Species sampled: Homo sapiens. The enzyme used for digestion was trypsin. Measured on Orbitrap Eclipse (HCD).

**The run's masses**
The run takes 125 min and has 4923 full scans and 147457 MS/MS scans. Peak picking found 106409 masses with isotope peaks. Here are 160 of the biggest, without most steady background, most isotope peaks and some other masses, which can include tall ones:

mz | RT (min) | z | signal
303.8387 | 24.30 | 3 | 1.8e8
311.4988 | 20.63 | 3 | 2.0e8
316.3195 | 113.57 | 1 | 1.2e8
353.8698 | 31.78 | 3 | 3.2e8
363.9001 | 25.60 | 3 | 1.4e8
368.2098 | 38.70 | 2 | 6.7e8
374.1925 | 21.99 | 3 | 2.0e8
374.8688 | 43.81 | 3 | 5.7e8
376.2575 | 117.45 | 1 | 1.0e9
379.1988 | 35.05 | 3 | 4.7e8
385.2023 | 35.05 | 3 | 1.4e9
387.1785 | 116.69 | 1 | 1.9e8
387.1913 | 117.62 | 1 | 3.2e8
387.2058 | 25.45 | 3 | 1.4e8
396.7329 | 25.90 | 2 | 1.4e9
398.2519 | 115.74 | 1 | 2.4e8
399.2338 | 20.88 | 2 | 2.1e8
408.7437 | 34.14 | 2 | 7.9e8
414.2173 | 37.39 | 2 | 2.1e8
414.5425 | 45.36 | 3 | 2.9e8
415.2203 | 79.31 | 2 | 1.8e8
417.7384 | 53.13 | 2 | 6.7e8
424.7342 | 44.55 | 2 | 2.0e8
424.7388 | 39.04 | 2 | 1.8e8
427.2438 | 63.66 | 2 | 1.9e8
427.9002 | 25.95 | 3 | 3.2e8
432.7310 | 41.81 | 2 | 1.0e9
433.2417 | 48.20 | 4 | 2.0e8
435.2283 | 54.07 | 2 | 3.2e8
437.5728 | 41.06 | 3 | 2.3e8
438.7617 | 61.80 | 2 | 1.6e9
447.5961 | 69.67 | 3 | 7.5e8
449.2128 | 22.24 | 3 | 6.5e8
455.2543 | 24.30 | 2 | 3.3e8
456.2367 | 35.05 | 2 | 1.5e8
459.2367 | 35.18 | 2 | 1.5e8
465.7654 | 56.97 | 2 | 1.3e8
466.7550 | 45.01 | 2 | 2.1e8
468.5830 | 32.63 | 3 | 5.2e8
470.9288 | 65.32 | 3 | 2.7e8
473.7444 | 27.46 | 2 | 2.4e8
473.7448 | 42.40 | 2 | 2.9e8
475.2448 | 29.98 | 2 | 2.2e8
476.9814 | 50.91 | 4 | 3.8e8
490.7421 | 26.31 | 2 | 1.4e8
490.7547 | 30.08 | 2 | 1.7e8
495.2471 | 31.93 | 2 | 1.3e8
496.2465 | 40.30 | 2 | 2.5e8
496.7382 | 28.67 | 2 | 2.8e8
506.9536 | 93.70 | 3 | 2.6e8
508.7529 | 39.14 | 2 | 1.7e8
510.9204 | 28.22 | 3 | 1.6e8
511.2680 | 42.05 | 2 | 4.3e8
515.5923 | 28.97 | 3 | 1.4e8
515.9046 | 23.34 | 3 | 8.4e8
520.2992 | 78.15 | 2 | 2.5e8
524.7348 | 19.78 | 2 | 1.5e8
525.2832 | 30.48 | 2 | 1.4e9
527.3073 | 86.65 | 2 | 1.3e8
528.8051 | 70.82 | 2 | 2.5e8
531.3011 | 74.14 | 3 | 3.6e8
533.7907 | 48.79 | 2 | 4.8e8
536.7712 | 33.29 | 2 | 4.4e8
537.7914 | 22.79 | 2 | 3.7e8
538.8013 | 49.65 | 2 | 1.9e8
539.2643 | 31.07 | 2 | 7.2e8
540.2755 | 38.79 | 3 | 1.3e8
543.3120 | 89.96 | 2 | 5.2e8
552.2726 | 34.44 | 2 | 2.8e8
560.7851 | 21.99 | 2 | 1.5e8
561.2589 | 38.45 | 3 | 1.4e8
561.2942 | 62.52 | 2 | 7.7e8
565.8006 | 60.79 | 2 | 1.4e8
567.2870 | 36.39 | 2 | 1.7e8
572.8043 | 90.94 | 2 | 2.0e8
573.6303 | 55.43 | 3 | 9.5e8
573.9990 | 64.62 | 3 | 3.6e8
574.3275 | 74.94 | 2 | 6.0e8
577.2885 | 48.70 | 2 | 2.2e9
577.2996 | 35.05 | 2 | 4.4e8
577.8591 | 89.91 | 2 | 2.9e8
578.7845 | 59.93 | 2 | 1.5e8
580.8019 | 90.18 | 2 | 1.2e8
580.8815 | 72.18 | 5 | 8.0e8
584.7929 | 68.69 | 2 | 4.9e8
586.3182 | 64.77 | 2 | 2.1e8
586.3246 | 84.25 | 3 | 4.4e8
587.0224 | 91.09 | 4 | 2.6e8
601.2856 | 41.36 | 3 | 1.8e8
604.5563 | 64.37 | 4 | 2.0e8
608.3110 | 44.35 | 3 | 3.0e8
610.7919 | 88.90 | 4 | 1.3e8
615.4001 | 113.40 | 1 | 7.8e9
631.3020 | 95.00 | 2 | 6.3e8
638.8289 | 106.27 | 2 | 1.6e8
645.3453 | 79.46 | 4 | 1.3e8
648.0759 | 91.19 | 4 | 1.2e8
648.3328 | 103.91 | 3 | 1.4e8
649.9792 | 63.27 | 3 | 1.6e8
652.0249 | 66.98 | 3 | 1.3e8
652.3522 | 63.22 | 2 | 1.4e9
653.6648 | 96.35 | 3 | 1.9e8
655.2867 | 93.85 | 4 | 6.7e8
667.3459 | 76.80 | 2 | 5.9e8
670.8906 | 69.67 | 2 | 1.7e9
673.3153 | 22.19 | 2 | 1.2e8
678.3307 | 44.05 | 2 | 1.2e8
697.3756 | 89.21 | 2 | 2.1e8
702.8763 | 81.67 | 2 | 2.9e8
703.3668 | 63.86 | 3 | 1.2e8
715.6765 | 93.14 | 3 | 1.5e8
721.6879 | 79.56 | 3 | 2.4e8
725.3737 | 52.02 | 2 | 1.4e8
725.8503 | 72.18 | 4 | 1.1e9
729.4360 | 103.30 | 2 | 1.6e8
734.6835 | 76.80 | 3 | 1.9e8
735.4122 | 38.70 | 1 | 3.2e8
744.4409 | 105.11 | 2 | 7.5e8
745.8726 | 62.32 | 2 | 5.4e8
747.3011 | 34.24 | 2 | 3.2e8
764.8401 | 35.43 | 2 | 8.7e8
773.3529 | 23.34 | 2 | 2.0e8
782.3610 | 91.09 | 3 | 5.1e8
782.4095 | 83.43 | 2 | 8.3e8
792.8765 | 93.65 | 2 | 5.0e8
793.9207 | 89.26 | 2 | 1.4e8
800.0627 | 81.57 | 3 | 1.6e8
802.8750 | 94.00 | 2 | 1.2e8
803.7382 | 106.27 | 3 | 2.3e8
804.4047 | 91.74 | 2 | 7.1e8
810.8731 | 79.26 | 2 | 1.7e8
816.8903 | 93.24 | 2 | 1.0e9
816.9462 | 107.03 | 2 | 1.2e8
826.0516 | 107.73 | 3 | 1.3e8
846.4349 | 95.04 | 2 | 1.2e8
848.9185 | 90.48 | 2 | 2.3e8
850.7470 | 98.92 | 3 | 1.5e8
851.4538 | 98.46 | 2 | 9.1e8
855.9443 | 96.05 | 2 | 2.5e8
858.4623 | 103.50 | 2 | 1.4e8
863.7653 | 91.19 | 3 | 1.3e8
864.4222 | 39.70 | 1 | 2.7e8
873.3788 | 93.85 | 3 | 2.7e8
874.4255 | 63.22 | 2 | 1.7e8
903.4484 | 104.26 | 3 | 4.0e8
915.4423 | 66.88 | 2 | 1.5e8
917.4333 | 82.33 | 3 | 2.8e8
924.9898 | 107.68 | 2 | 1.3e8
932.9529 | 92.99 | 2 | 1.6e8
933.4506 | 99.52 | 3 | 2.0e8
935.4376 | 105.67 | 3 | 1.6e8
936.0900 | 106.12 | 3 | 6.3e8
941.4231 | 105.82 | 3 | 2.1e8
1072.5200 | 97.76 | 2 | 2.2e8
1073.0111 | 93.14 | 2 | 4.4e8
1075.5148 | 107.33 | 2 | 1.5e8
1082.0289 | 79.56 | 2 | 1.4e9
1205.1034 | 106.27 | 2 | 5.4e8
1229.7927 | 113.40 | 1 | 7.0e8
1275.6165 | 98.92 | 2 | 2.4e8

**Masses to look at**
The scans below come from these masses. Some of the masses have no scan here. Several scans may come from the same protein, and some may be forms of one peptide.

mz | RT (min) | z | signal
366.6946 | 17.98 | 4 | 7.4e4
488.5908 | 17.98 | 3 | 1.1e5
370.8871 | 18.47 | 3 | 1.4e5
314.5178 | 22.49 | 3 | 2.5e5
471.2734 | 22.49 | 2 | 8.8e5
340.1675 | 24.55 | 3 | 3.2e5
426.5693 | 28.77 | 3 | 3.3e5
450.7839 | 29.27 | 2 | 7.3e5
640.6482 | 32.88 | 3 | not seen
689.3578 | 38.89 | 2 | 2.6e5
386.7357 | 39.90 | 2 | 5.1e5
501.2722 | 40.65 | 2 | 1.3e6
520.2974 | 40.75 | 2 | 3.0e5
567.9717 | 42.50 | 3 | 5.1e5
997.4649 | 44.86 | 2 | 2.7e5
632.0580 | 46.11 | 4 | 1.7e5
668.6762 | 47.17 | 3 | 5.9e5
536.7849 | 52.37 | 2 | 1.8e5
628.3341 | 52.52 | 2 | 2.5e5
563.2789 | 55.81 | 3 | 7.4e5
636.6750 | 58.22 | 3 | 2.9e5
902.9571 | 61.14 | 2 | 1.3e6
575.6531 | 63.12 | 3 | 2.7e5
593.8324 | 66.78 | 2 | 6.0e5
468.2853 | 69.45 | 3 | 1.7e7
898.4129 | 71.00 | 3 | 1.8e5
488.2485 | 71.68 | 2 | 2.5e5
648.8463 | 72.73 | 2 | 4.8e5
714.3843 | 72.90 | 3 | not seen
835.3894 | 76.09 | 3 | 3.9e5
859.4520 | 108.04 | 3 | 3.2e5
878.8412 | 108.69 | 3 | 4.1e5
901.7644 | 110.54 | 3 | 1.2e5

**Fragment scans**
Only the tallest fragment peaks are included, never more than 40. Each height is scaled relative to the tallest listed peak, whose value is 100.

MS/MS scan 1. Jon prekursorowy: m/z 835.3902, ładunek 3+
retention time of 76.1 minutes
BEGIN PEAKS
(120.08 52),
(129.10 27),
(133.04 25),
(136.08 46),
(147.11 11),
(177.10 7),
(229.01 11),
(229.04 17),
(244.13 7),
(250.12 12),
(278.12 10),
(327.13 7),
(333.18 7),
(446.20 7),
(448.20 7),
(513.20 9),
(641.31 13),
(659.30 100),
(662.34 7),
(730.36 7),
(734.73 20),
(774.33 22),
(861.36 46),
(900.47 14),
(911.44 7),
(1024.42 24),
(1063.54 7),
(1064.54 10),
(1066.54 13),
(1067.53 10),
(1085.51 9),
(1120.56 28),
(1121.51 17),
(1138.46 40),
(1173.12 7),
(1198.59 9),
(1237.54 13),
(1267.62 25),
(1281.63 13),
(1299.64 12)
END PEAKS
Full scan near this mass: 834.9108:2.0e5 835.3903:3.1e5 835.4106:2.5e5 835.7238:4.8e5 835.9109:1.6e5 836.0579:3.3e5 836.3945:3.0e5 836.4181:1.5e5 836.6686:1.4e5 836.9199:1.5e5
Suggested sequence: DKITGQSLGYGFVNYSDPNDADK (0.99)
Peak assignments: y(6) at 659.30; imm. F at 120.08; imm. Y at 136.08; y(8) at 861.36; y(10) at 1138.46; b(11) at 1120.56; y(1)-18 at 129.10; b(12) at 1267.62; y(9) at 1024.42; y(7) at 774.33; b(9) at 900.47; y(11) at 1237.54; NY-28 internal at 250.12; y(1) at 147.11; NY internal at 278.12; PNDAD internal at 513.20; y(4) at 448.20; y(3) at 333.18; DPN internal at 327.13; b(7) at 730.36; b(2) at 244.13; b(10) at 1063.54

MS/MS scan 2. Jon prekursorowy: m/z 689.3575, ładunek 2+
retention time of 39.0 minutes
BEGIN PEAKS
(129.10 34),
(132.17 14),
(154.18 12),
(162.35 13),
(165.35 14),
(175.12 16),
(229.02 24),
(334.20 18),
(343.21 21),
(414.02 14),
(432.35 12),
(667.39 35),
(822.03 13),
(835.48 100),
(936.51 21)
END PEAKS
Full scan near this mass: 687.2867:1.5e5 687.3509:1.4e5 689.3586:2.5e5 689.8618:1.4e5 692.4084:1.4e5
Suggested sequence: EPAGSTPAPQVPAR (0.90)
Peak assignments: y(8) at 835.48; y(6) at 667.39; y(9) at 936.51; y(3) at 343.21; y(1) at 175.12

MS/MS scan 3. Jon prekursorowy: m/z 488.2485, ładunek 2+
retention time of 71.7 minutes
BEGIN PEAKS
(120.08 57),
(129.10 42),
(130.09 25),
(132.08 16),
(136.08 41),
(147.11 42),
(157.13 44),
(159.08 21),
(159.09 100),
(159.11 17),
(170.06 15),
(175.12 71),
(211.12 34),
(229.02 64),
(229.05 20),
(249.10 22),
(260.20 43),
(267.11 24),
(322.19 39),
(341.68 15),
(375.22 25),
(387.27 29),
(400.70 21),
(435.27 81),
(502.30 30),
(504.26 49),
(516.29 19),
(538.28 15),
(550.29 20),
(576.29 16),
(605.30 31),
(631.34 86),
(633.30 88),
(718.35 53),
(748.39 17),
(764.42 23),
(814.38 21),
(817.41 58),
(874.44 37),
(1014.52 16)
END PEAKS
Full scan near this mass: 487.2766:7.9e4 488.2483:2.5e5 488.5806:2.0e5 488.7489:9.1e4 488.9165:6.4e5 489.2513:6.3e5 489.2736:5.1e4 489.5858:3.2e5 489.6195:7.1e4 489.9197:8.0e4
Suggested sequence: TGWEDLVR (0.99)
Peak assignments: imm. W at 159.09; y(5) at 631.34; y(1) at 175.12; y(6) at 817.41; y(7) at 874.44; y(4) at 502.30; y(3) at 387.27; b(2) at 159.08; y(6)-17^2 at 400.70

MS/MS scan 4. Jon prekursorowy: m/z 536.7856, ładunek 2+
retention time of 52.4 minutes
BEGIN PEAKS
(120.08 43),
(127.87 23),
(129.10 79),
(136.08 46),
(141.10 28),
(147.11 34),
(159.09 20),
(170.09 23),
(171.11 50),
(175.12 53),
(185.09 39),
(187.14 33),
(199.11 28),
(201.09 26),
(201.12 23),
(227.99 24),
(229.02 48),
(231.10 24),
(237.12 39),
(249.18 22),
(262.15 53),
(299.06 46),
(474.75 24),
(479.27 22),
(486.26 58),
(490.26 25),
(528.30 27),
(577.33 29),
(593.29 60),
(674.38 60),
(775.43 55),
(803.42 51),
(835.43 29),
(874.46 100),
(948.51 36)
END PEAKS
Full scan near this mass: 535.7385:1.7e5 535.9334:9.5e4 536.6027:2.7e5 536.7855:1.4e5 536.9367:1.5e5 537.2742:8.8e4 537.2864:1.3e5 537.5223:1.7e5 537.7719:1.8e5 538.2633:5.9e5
Suggested sequence: TPAEALLDSR (0.99)
Peak assignments: y(8) at 874.46; y(6) at 674.38; y(9)^2 at 486.26; y(2) at 262.15; y(1) at 175.12; y(7) at 803.42; a(2) at 171.11; b(2) at 199.11; y(4) at 490.26

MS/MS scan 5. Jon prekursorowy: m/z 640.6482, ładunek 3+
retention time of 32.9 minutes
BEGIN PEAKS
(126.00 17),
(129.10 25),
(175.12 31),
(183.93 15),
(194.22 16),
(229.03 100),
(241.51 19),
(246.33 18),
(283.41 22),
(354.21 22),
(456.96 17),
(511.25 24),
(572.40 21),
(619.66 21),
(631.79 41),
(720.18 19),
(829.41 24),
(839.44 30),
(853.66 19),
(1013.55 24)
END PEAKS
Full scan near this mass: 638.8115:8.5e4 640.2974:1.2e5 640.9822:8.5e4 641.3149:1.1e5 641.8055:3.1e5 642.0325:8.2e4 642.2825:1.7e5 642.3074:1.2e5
Suggested sequence: no confident match

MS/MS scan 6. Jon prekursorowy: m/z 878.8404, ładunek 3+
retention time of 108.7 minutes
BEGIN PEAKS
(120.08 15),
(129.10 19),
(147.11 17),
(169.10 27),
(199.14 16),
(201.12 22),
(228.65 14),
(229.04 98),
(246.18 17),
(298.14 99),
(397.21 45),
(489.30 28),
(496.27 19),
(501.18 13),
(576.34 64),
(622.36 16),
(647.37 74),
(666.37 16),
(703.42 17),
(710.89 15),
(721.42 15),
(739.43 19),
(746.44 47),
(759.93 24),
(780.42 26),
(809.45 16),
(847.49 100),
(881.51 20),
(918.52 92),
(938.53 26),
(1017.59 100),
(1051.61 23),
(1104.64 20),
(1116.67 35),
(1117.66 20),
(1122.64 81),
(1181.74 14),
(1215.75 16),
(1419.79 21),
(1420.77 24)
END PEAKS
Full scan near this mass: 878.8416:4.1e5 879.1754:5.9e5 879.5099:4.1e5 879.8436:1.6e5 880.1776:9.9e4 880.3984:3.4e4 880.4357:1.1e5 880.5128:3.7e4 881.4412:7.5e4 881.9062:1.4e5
Suggested sequence: LSTGPALVAAGLAPAEVVVATVASSGVVK (0.99)
Peak assignments: y(11) at 1017.59; y(9) at 847.49; PAE internal at 298.14; y(10) at 918.52; b(13) at 1122.64; y(7) at 647.37; y(6) at 576.34; y(8) at 746.44; PAEV internal at 397.21; y(12) at 1116.67; y(5) at 489.30; PA internal at 169.10; b(11) at 938.53; b(12) at 1051.61; b(2) at 201.12; b(16) at 1419.79; b(10) at 881.51; b(13)-18 at 1104.64; y(1)-18 at 129.10; b(8) at 739.43; y(1) at 147.11; y(2) at 246.18; b(7)-18 at 622.36; y(13) at 1215.75; VV internal at 199.14; b(8)-18 at 721.42

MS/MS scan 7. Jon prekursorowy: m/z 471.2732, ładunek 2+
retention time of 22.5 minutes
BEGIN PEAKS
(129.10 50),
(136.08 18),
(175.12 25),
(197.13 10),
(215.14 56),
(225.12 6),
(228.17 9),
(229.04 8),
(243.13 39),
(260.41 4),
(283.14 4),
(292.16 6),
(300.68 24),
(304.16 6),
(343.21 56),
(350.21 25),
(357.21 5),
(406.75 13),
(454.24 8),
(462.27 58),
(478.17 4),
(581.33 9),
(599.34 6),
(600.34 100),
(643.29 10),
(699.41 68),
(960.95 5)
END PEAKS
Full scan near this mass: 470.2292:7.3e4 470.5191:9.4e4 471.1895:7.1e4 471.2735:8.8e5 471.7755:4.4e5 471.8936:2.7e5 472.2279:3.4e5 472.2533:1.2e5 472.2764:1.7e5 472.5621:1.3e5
Suggested sequence: ELVKEPAR (0.99)
Peak assignments: y(5) at 600.34; y(6) at 699.41; precursor-18^2 at 462.27; a(2) at 215.14; y(3) at 343.21; b(2) at 243.13; y(1) at 175.12; y(6)^2 at 350.21; y(5)^2 at 300.68; y(7)^2 at 406.75; b(5)-18 at 581.33; VK internal at 228.17; y(4)-18 at 454.24; y(5)-17^2 at 292.16; b(2)-18 at 225.12; b(5) at 599.34; VKE internal at 357.21

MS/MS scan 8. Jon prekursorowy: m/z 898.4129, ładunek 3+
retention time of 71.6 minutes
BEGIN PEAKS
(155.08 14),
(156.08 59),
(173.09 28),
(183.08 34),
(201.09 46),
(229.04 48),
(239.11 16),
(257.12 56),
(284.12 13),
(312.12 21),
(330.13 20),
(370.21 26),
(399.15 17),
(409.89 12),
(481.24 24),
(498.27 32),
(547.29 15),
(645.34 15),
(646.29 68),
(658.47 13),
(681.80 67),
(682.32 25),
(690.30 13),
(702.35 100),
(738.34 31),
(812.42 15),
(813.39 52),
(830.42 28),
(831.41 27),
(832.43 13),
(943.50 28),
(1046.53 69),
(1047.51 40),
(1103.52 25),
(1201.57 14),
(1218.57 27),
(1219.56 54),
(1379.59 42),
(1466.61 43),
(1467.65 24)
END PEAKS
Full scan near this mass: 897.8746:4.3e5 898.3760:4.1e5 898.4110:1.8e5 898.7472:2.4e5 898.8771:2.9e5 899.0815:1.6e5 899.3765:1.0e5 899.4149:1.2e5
Suggested sequence: unidentified

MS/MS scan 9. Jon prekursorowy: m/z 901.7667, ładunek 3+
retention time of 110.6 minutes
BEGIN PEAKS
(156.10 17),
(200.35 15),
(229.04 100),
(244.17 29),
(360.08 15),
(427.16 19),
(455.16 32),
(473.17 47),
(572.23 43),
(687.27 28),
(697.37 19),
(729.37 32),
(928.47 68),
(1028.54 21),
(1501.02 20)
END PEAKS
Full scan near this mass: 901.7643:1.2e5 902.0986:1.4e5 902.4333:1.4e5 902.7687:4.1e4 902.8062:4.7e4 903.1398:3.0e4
Suggested sequence: C[Pyro-carbamidomethyl]ESLVDIYSQLQQEVGAAGGELEPK (0.40); else other (0.60)
Peak assignments: y(10) at 928.47; b(4) at 473.17; b(5) at 572.23; b(4)-18 at 455.16; y(7) at 729.37; y(2) at 244.17; b(6) at 687.27; b(3) at 360.08

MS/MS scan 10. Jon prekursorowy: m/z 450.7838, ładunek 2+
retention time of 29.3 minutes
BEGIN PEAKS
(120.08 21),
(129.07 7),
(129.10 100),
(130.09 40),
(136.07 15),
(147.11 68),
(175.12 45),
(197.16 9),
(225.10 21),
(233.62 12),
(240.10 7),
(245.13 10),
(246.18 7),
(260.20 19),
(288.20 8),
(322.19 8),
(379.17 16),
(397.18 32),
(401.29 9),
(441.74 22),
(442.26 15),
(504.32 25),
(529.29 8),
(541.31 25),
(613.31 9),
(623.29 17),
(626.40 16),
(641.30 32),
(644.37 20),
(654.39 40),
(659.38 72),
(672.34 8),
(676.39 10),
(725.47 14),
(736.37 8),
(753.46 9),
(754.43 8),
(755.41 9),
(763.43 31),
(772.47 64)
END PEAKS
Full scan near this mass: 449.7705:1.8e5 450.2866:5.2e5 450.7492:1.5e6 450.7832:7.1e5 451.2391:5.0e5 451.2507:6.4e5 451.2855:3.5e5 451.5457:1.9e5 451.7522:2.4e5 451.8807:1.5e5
Suggested sequence: KLGNSLLR (0.99)
Peak assignments: y(6) at 659.38; y(7) at 772.47; y(1) at 175.12; y(3) at 401.29; y(2) at 288.20

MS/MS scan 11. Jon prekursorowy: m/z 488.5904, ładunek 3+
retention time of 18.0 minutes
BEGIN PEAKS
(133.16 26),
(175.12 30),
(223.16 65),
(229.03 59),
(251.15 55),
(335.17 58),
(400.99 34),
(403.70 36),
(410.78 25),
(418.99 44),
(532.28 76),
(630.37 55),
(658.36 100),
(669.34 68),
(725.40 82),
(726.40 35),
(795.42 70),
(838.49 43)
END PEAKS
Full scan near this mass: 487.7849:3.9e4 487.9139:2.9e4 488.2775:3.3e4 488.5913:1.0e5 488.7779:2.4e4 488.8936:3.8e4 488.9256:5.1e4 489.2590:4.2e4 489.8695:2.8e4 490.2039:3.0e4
Suggested sequence: RYAGPLHHQTQR (0.90)
Peak assignments: b(6) at 658.36; y(4) at 532.28; b(7) at 795.42; y(5) at 669.34; LH-28 internal at 223.16; y(5)^2 at 335.17; a(6) at 630.37; LH internal at 251.15; y(6)^2 at 403.70; y(1) at 175.12

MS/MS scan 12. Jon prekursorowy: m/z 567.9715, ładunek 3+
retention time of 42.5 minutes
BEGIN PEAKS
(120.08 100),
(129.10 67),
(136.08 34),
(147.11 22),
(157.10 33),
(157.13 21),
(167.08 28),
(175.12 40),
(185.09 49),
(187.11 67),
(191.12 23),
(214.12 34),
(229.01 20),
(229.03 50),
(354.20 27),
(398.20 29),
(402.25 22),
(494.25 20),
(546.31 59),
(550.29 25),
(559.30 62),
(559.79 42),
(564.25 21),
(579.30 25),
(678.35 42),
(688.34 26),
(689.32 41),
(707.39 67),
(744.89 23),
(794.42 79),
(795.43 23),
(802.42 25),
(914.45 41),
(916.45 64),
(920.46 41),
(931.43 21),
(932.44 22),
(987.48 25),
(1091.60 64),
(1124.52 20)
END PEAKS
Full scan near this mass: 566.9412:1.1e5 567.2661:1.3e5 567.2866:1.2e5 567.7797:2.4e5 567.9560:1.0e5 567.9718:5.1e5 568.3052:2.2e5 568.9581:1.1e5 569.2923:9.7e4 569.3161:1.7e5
Suggested sequence: VNPSVNPSISPAHGVAR (0.90)
Peak assignments: y(8) at 794.42; y(7) at 707.39; y(11) at 1091.60; y(11)^2 at 546.31; y(1) at 175.12; b(2) at 214.12; b(4) at 398.20; y(7)^2 at 354.20; y(15)^2 at 744.89; y(4) at 402.25

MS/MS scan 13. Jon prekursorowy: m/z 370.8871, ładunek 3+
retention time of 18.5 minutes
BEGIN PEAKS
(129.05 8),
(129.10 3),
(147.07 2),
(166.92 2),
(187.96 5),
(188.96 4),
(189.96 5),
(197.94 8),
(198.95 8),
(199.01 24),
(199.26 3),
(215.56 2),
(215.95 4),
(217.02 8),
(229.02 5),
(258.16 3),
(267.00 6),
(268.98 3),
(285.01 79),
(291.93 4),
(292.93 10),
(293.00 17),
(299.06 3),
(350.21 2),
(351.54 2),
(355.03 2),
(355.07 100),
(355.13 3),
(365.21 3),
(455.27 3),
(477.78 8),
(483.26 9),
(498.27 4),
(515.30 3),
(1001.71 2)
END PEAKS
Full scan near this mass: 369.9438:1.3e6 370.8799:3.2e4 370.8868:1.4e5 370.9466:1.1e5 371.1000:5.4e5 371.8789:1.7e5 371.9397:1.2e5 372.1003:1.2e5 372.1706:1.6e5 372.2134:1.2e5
Suggested sequence: RPASALPSRR (0.90)
Peak assignments: b(5) at 483.26; y(9)^2 at 477.78; y(4)-17 at 498.27; precursor-17^3 at 365.21; y(4)^2 at 258.16; y(4) at 515.30

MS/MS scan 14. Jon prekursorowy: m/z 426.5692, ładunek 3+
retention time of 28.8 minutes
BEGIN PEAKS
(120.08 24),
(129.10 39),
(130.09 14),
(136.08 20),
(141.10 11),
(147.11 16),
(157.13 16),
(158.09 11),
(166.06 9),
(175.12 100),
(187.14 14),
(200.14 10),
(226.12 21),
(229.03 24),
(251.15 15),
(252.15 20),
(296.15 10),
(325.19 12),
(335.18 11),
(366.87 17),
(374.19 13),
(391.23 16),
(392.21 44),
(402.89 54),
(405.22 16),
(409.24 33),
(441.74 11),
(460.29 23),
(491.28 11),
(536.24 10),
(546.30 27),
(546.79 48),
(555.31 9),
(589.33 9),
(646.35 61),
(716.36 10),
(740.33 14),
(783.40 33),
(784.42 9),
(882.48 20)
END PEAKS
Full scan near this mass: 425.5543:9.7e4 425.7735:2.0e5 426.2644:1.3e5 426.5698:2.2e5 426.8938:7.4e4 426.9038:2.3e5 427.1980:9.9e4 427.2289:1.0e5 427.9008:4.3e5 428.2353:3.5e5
Suggested sequence: APQVVHGEATIR (0.99)
Peak assignments: y(1) at 175.12; y(6) at 646.35; y(11)^3 at 402.89; y(10)-17^2 at 546.79; y(7)^2 at 392.21; y(7) at 783.40; y(10)-18^2 at 546.30; y(4) at 460.29; PQ internal at 226.12; y(8) at 882.48; PQV internal at 325.19; y(1)-17 at 158.09; y(8)^2 at 441.74; y(9)^2 at 491.28; a(2) at 141.10; y(10)^2 at 555.31; y(5) at 589.33

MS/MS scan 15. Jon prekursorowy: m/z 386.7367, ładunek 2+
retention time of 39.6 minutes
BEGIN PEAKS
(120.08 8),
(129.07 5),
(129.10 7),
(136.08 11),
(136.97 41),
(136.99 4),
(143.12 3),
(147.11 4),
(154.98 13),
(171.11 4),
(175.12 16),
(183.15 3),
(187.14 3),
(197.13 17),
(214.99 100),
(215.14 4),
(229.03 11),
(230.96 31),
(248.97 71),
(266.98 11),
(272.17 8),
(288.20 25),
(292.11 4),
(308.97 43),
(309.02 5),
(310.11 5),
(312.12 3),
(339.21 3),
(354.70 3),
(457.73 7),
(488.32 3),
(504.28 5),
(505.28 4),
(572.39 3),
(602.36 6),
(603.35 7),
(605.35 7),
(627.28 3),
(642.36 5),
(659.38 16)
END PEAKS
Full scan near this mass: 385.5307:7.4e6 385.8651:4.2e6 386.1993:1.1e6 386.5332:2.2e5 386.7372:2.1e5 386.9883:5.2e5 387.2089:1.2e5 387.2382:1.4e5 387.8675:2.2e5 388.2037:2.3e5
Relative to scan 10, this peptide measures about 128.09 Da lighter. Shared peaks include that scan's y(1), y(2) and y(6).
Suggested sequence: LGNSLLR (0.80); else other (0.20)
Peak assignments: y(2) at 288.20; y(6) at 659.38; y(1) at 175.12; y(5) at 602.36; y(6)-17 at 642.36; b(2) at 171.11; y(4) at 488.32; a(2) at 143.12

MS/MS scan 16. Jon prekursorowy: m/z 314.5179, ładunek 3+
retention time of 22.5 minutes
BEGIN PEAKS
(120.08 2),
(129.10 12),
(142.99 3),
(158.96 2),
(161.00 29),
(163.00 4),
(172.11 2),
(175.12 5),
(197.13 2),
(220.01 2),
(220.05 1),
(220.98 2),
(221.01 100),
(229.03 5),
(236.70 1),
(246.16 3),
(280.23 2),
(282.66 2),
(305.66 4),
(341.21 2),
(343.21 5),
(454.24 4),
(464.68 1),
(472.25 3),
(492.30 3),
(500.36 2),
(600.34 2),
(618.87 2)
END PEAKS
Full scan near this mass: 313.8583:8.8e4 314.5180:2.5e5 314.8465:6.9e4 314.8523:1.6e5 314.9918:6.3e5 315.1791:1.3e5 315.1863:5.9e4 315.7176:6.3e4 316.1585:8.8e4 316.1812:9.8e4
The same neutral mass as scan 7, in a different charge state and at about the same time. Shared peaks include that scan's y(1), y(3) and y(5).
Suggested sequence: ELVKEPAR (0.90)
Peak assignments: y(3) at 343.21; y(1) at 175.12; y(4)-18 at 454.24; y(4) at 472.25; y(2) at 246.16; y(3)^2 at 172.11; y(6)-18^2 at 341.21; y(5) at 600.34

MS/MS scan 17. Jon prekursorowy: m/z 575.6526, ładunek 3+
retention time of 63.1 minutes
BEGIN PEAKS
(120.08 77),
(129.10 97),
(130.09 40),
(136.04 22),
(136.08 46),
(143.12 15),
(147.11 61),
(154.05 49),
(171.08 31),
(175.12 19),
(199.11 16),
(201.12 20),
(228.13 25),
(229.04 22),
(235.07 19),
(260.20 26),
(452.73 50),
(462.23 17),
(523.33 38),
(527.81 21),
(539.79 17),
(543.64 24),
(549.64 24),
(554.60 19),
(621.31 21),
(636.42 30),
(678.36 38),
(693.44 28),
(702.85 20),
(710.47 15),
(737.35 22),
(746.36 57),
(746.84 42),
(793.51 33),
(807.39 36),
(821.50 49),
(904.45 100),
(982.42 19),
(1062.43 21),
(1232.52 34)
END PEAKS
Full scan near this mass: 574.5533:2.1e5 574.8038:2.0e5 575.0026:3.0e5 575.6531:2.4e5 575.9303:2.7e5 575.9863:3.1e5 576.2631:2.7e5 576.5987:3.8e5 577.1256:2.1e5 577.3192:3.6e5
Suggested sequence: GIRPVLGQPEEVQFR (0.99)
Peak assignments: y(7) at 904.45; imm. F at 120.08; y(7)^2 at 452.73; b(8) at 821.50; y(5) at 678.36; b(5) at 523.33; y(6) at 807.39; a(8) at 793.51; b(6) at 636.42; b(7) at 693.44; y(1) at 175.12; a(2) at 143.12

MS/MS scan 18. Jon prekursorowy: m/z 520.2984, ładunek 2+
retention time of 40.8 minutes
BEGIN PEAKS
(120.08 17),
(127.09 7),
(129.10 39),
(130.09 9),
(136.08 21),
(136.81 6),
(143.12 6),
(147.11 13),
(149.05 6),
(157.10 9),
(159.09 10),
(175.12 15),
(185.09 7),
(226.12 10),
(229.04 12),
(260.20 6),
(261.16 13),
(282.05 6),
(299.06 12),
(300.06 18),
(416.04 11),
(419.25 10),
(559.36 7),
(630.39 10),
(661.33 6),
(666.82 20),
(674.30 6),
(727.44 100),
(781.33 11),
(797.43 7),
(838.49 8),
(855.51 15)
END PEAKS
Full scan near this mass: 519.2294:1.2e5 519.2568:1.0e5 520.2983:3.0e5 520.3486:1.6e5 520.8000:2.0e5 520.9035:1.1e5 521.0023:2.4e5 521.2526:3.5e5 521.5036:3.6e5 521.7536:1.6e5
Suggested sequence: SPQPAAVLTR (0.99)
Peak assignments: y(7) at 727.44; y(8) at 855.51; y(1) at 175.12; y(8)-18^2 at 419.25; y(6) at 630.39; a(2) at 157.10; y(8)-17 at 838.49; y(5) at 559.36; b(2) at 185.09

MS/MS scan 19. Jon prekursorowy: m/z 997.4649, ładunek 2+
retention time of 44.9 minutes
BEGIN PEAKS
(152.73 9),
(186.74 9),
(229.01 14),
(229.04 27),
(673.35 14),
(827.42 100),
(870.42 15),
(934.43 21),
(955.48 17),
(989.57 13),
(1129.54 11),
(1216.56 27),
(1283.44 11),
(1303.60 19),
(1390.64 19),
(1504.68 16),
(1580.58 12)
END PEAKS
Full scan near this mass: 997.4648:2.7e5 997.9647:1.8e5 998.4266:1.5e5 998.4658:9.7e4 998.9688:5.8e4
Suggested sequence: SLSTTNSSSSSGAPGPC[Carbamidomethyl]GLAR (0.90)
Peak assignments: y(8) at 827.42; y(13) at 1216.56; y(15) at 1390.64; y(14) at 1303.60; y(10) at 955.48; y(16) at 1504.68; y(6) at 673.35; y(12) at 1129.54

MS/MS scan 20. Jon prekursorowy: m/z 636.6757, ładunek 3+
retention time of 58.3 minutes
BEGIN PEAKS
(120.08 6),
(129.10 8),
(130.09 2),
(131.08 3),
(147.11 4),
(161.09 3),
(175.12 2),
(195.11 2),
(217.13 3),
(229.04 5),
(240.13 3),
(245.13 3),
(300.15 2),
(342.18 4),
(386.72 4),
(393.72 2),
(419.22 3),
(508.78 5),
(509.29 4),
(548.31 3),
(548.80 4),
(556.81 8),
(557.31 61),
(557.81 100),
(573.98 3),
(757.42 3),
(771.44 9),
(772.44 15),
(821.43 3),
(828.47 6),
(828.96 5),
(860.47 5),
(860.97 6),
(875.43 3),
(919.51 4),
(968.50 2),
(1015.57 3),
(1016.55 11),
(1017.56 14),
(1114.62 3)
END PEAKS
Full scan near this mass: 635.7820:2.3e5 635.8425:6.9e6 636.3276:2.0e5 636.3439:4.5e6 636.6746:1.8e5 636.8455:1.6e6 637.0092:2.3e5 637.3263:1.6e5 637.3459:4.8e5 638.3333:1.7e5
Suggested sequence: none found

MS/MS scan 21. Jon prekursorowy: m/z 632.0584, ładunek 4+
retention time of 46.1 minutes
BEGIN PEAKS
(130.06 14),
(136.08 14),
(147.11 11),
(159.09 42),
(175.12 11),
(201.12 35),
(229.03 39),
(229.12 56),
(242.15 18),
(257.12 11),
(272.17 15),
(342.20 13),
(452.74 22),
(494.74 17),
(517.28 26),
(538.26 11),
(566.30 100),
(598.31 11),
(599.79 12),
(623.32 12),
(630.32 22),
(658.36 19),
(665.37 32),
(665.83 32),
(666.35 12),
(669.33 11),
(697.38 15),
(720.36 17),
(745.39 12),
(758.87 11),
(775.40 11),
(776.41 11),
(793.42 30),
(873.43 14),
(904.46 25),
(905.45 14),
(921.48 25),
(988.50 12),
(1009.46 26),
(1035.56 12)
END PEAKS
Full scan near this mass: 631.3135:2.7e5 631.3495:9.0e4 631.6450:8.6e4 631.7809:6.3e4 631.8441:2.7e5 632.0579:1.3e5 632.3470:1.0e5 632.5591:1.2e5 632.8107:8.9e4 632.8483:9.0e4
Suggested sequence: LGHVDQSSGGAWAGTLDQSGGGSKPR (0.90)
Peak assignments: imm. W at 159.09; y(14)^2 at 665.83; b(11) at 1009.46; y(13)^2 at 630.32; y(7) at 658.36; y(10)^2 at 494.74; y(2) at 272.17; y(9) at 873.43; y(8) at 745.39; y(1) at 175.12; y(15)^2 at 758.87
Probable co-eluting peptide: DLLQQVPNAHK (2+, m/z 631.84): y(1) at 147.11; b(2) at 229.12; b(3) at 342.20; y(5) at 566.30; y(6) at 665.37; y(7) at 793.42; y(8) at 921.48

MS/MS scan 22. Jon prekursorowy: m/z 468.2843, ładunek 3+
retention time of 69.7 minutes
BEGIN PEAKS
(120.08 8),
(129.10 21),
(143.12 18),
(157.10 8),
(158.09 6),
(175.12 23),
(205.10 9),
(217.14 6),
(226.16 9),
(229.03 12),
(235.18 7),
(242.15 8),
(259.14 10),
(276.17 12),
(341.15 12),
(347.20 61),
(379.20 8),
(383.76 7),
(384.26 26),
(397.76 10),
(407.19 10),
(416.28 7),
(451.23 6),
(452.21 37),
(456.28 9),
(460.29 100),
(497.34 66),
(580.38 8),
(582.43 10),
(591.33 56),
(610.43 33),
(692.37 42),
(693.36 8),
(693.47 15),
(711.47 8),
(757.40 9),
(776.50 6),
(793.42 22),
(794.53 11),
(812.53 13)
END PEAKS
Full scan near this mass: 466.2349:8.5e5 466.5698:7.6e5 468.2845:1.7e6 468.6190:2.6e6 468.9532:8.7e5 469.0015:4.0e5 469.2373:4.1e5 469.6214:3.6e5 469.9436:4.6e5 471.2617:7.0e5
Suggested sequence: none found

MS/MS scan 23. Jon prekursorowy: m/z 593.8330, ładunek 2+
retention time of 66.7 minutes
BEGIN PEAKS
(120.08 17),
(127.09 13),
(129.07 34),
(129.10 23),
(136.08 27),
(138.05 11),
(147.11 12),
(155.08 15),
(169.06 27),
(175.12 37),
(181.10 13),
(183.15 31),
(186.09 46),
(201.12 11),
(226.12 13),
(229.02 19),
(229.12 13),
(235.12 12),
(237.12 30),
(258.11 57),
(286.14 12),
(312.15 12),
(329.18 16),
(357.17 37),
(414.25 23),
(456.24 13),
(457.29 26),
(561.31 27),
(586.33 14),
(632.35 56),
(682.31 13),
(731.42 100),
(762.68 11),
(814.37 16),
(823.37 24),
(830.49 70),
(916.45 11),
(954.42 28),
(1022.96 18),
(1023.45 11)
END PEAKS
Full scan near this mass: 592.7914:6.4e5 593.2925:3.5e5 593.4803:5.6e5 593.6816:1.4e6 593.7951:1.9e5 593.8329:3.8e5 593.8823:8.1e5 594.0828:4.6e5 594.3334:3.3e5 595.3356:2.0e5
Suggested sequence: AGEVVVAFPAAR (0.99)
Peak assignments: y(7) at 731.42; y(8) at 830.49; b(3) at 258.11; y(6) at 632.35; y(1) at 175.12; b(4) at 357.17; b(2) at 129.07; y(5) at 561.31; y(4) at 414.25; imm. F at 120.08; a(4) at 329.18; b(5) at 456.24; EV internal at 229.12; GEV internal at 286.14; EV-28 internal at 201.12

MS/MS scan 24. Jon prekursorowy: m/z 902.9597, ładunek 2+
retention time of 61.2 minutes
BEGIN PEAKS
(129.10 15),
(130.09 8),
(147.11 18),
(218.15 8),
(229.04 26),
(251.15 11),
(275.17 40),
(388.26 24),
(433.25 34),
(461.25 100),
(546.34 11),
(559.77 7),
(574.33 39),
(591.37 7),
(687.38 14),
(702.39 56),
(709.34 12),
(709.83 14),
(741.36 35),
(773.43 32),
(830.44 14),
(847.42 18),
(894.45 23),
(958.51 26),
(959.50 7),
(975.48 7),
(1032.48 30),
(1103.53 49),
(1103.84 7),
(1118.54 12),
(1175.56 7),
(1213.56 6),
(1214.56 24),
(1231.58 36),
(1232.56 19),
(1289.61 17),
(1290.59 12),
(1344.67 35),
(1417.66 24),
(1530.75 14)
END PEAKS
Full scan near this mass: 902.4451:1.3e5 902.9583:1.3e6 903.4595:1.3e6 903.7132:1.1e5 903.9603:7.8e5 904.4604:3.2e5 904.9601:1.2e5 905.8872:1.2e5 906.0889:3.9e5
Suggested sequence: unidentified

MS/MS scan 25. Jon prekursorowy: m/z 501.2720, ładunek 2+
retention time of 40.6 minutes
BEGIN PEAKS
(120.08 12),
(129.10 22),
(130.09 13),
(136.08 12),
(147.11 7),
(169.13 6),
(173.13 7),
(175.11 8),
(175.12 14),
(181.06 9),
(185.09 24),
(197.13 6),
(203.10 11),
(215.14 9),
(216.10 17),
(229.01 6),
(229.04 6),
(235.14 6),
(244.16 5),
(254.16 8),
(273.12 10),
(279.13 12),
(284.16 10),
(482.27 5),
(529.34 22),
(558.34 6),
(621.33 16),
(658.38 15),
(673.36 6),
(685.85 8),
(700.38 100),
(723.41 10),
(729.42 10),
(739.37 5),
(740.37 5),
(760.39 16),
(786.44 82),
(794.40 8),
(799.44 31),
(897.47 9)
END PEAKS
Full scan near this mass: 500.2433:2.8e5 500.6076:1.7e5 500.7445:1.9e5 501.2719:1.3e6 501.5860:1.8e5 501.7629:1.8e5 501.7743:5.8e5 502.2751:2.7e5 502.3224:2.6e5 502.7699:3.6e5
Suggested sequence: SQGAEGLLAR (0.99)
Peak assignments: y(8) at 786.44; y(5) at 529.34; b(2) at 216.10; y(6) at 658.38; y(1) at 175.12; y(7) at 729.42; b(3) at 273.12; y(9)-17 at 897.47; b(8)-17 at 739.37

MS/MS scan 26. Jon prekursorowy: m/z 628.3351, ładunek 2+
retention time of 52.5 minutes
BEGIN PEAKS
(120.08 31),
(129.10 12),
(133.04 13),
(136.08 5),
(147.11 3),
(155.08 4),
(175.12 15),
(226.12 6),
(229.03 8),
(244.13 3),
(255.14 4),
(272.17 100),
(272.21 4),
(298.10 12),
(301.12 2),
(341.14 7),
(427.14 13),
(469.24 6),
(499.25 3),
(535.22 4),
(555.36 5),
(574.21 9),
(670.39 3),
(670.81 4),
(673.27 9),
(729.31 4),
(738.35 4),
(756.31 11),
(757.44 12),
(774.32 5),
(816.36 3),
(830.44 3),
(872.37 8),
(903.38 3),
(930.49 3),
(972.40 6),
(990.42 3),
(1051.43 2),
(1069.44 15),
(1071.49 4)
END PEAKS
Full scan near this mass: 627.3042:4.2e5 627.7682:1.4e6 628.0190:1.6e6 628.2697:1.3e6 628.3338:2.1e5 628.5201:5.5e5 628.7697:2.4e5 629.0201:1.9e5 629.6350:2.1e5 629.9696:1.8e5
Suggested sequence: VGENVSDVAPIR (0.85); else other (0.15)
Peak assignments: y(1) at 175.12; a(2) at 129.10; y(5) at 555.36; y(6) at 670.39; b(5) at 499.25
Probable co-eluting peptide: C[Carbamidomethyl]HEFVTFSC[Carbamidomethyl]PGADKGPDTDDPR (4+, m/z 627.77): y(2) at 272.17; b(2) at 298.10; b(3) at 427.14; b(4) at 574.21; b(5) at 673.27; b(6) at 774.32; y(8) at 872.37

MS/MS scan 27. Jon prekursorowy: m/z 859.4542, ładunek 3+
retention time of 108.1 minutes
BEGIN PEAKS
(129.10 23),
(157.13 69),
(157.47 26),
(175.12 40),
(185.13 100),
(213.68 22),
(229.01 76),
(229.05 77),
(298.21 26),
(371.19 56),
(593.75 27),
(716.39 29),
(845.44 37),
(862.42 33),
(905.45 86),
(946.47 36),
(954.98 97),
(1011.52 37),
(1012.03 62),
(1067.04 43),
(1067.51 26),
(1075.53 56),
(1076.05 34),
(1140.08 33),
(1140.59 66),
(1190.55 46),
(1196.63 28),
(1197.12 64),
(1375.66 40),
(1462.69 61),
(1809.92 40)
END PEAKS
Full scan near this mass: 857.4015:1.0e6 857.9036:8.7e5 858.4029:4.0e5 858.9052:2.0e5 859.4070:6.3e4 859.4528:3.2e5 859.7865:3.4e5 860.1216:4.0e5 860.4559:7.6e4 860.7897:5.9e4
Suggested sequence: ALLEQLVSFLSGKDETELAELDR (0.99)
Peak assignments: b(2) at 185.13; y(17)^2 at 954.98; y(16)^2 at 905.45; a(2) at 157.13; y(20)^2 isotope at 1140.59; y(18)^2 isotope at 1012.03; y(13) at 1462.69; y(9) at 1075.53; LEQ internal at 371.19; y(10) at 1190.55; y(19)-17^2 at 1067.04; y(12) at 1375.66; y(16) at 1809.92; y(1) at 175.12; y(7) at 845.44; y(18)^2 at 1011.52; y(8) at 946.47; y(20)^2 at 1140.08; y(6) at 716.39; y(21)^2 at 1196.63; b(3) at 298.21

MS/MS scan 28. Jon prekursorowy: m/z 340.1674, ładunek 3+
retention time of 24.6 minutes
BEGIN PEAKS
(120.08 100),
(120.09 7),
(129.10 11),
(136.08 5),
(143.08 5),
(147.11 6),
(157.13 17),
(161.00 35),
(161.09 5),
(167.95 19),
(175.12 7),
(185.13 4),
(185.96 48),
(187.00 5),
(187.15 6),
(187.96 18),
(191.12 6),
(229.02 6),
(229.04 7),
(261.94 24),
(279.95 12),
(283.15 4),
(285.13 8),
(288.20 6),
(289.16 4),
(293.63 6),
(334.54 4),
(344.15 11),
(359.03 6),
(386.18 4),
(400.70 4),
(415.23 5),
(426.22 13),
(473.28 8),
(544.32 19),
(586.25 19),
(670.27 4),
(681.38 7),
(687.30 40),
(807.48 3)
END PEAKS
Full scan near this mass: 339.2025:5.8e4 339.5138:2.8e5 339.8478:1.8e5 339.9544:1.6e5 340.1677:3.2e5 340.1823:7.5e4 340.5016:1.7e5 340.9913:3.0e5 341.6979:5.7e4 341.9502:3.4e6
Suggested sequence: FAITC[Carbamidomethyl]HNR (0.99)
Peak assignments: imm. F at 120.08; y(5) at 687.30; y(4) at 586.25; AI-28 internal at 157.13; y(3) at 426.22; y(5)^2 at 344.15; y(1) at 175.12; a(2) at 191.12; y(4)^2 at 293.63; b(4)-18 at 415.23; y(5)-17 at 670.27; y(6)^2 at 400.70; y(2) at 289.16; AI internal at 185.13

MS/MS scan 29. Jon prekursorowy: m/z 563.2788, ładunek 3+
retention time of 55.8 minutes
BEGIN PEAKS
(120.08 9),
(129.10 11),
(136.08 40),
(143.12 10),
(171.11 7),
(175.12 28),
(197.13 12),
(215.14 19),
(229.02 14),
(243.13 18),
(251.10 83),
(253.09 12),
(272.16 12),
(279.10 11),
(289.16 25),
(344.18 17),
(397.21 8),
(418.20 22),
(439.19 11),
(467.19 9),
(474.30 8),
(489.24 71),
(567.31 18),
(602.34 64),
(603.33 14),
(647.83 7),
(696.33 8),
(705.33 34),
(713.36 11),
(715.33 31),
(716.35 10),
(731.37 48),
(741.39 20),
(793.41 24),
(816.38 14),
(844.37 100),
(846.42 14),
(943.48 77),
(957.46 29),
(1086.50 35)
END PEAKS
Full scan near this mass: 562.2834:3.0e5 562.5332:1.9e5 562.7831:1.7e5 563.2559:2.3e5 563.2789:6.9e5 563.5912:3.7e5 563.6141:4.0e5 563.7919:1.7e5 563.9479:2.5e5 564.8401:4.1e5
Suggested sequence: SNRDELELELAENR (0.99)
Peak assignments: b(7) at 844.37; y(4) at 489.24; y(6) at 731.37; b(9) at 1086.50; b(6) at 715.33; b(8) at 957.46; y(1) at 175.12; y(2) at 289.16; y(3) at 418.20; a(7) at 816.38; y(6)-18 at 713.36

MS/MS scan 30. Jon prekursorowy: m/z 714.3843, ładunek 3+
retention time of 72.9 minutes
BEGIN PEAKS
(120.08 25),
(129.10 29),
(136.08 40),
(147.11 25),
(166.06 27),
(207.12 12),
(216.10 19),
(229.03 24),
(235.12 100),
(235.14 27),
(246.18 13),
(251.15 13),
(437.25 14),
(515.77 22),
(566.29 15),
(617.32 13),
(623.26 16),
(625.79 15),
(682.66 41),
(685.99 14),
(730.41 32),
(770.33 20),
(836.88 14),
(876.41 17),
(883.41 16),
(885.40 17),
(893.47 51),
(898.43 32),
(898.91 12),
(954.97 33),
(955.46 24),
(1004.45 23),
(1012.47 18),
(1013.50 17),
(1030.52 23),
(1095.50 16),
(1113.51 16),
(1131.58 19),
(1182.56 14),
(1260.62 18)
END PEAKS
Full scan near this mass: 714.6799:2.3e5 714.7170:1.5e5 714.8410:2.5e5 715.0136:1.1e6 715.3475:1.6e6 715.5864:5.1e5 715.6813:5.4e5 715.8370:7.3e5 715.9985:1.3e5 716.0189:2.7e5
Suggested sequence: no peptide assigned

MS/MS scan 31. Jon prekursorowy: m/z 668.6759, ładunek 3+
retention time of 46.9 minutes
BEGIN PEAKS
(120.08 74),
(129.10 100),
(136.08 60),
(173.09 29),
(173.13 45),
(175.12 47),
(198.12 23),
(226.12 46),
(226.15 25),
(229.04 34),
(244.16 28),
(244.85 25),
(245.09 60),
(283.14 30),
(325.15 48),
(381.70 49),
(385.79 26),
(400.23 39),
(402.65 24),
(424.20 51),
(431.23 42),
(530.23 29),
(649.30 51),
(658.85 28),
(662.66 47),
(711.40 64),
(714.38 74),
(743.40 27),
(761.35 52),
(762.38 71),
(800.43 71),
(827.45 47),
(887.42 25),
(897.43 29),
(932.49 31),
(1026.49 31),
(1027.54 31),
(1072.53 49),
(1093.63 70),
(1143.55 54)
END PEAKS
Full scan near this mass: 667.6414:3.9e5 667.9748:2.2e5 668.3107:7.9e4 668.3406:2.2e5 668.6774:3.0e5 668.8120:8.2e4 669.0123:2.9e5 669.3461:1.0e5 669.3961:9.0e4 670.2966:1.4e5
Suggested sequence: HSAQPQIVAGSQGETLPGAR (0.90)
Peak assignments: b(7) at 762.38; y(8) at 800.43; y(12) at 1143.55; b(6) at 649.30; b(4) at 424.20; b(7)^2 at 381.70; y(11) at 1072.53; b(6)^2 at 325.15; y(1) at 175.12; PGA internal at 226.12; b(8)^2 at 431.23; y(4) at 400.23; b(9) at 932.49; y(7) at 743.40

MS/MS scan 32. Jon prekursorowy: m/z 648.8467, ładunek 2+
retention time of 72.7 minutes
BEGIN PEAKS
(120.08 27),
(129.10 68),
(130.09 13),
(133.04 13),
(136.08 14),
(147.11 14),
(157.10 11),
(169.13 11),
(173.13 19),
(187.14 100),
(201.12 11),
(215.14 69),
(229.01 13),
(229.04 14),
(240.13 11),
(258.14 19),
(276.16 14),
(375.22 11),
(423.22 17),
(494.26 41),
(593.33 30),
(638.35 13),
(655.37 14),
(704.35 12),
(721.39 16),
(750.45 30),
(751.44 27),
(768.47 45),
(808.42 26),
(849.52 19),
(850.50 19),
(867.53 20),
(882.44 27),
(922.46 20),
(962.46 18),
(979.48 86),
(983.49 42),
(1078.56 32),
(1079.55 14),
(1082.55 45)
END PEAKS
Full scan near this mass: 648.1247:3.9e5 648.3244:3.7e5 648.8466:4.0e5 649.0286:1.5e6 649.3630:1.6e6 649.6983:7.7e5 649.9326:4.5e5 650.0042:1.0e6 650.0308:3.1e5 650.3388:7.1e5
Suggested sequence: TLVTSC[Carbamidomethyl]FLVEK (0.99)
Peak assignments: a(2) at 187.14; b(2) at 215.14; y(1)-18 at 129.10; y(9) at 1082.55; y(8) at 983.49; y(7) at 882.44; imm. F at 120.08; b(8) at 922.46; y(2)-18 at 258.14; y(2) at 276.16; y(1) at 147.11; y(1)-17 at 130.09; imm. C(cam) at 133.04; y(3) at 375.22

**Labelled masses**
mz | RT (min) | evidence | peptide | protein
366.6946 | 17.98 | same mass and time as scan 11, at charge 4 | RYAGPLHHQTQR | ELAVL3
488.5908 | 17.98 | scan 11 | RYAGPLHHQTQR | ELAVL3
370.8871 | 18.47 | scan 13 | RPASALPSRR | NYAP1
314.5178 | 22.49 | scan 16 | ELVKEPAR | NUMA1
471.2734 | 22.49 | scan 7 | ELVKEPAR | NUMA1
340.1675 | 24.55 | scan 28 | FAITC[Carbamidomethyl]HNR | JMY
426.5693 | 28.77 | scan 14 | APQVVHGEATIR | LRRK1
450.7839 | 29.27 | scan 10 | KLGNSLLR | NUMA1
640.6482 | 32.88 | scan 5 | unassigned | -
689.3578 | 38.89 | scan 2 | EPAGSTPAPQVPAR | NYAP1
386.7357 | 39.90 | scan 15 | LGNSLLR (uncertain) | NUMA1, if the peptide is right
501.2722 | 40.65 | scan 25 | SQGAEGLLAR | NYAP1
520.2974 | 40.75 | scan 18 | SPQPAAVLTR | ZBTB38
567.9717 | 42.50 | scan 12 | VNPSVNPSISPAHGVAR | NCOA1
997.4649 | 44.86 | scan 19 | SLSTTNSSSSSGAPGPC[Carbamidomethyl]GLAR | MRTFA
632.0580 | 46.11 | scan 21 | LGHVDQSSGGAWAGTLDQSGGGSKPR | ARMCX4
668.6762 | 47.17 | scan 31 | HSAQPQIVAGSQGETLPGAR | ARMCX4
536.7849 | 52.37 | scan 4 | TPAEALLDSR | ARMCX4
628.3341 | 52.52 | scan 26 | VGENVSDVAPIR | TUBGCP6
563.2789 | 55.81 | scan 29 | SNRDELELELAENR | NUMA1
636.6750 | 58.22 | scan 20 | unassigned | -
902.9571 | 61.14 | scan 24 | unassigned | -
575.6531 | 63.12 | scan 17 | GIRPVLGQPEEVQFR | LRRK1
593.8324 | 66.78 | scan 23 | AGEVVVAFPAAR | MRTFA
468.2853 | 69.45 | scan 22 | unassigned | -
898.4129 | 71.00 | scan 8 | unassigned | -
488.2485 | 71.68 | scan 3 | TGWEDLVR | NCOA1
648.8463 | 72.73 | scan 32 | TLVTSC[Carbamidomethyl]FLVEK | STAT6
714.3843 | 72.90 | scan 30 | unassigned | -
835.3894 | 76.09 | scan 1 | DKITGQSLGYGFVNYSDPNDADK | ELAVL3
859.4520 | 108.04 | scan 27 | ALLEQLVSFLSGKDETELAELDR | NCOA1
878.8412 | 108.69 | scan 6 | LSTGPALVAAGLAPAEVVVATVASSGVVK | MRTFA
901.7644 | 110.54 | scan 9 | C[Pyro-carbamidomethyl]ESLVDIYSQLQQEVGAAGGELEPK (only a guess) | STAT6, if the peptide is right

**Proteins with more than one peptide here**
- Scans 1 and 11: 2 peptides of ELAV-like protein 3 (ELAVL3, Q14576). These scans cover residues 73-95 and 225-236 of its 367 residues.
- Scans 2, 13 and 25: 3 peptides of Neuronal tyrosine-phosphorylated phosphoinositide-3-kinase adapter 1 (NYAP1, Q6ZVC0). These scans cover residues 302-311, 365-378 and 683-692 of its 841 residues.
- Scans 3, 12 and 27: 3 peptides of Nuclear receptor coactivator 1 (NCOA1, Q15788). These scans cover residues 286-293, 386-402 and 931-953 of its 1441 residues.
- Scans 4, 21 and 31: 3 peptides of Armadillo repeat-containing X-linked protein 4 (ARMCX4, Q5H9R4). These scans cover residues 556-565, 1026-1045 and 1366-1391 of its 2290 residues.
- Scans 6, 19 and 23: 3 peptides of Myocardin-related transcription factor A (MRTFA, Q969V6). These scans cover residues 310-330 and 403-443 of its 931 residues.
- Scans 7, 10, 16 and 29: 3 peptides of Nuclear mitotic apparatus protein 1 (NUMA1, Q14980). These scans cover residues 228-241, 936-943 and 2058-2065 of its 2115 residues. Scan 15 may belong here too.
- Scans 14 and 17: 2 peptides of Leucine-rich repeat serine/threonine-protein kinase 1 (LRRK1, Q38SD2). These scans cover residues 663-674 and 1479-1493 of its 2015 residues.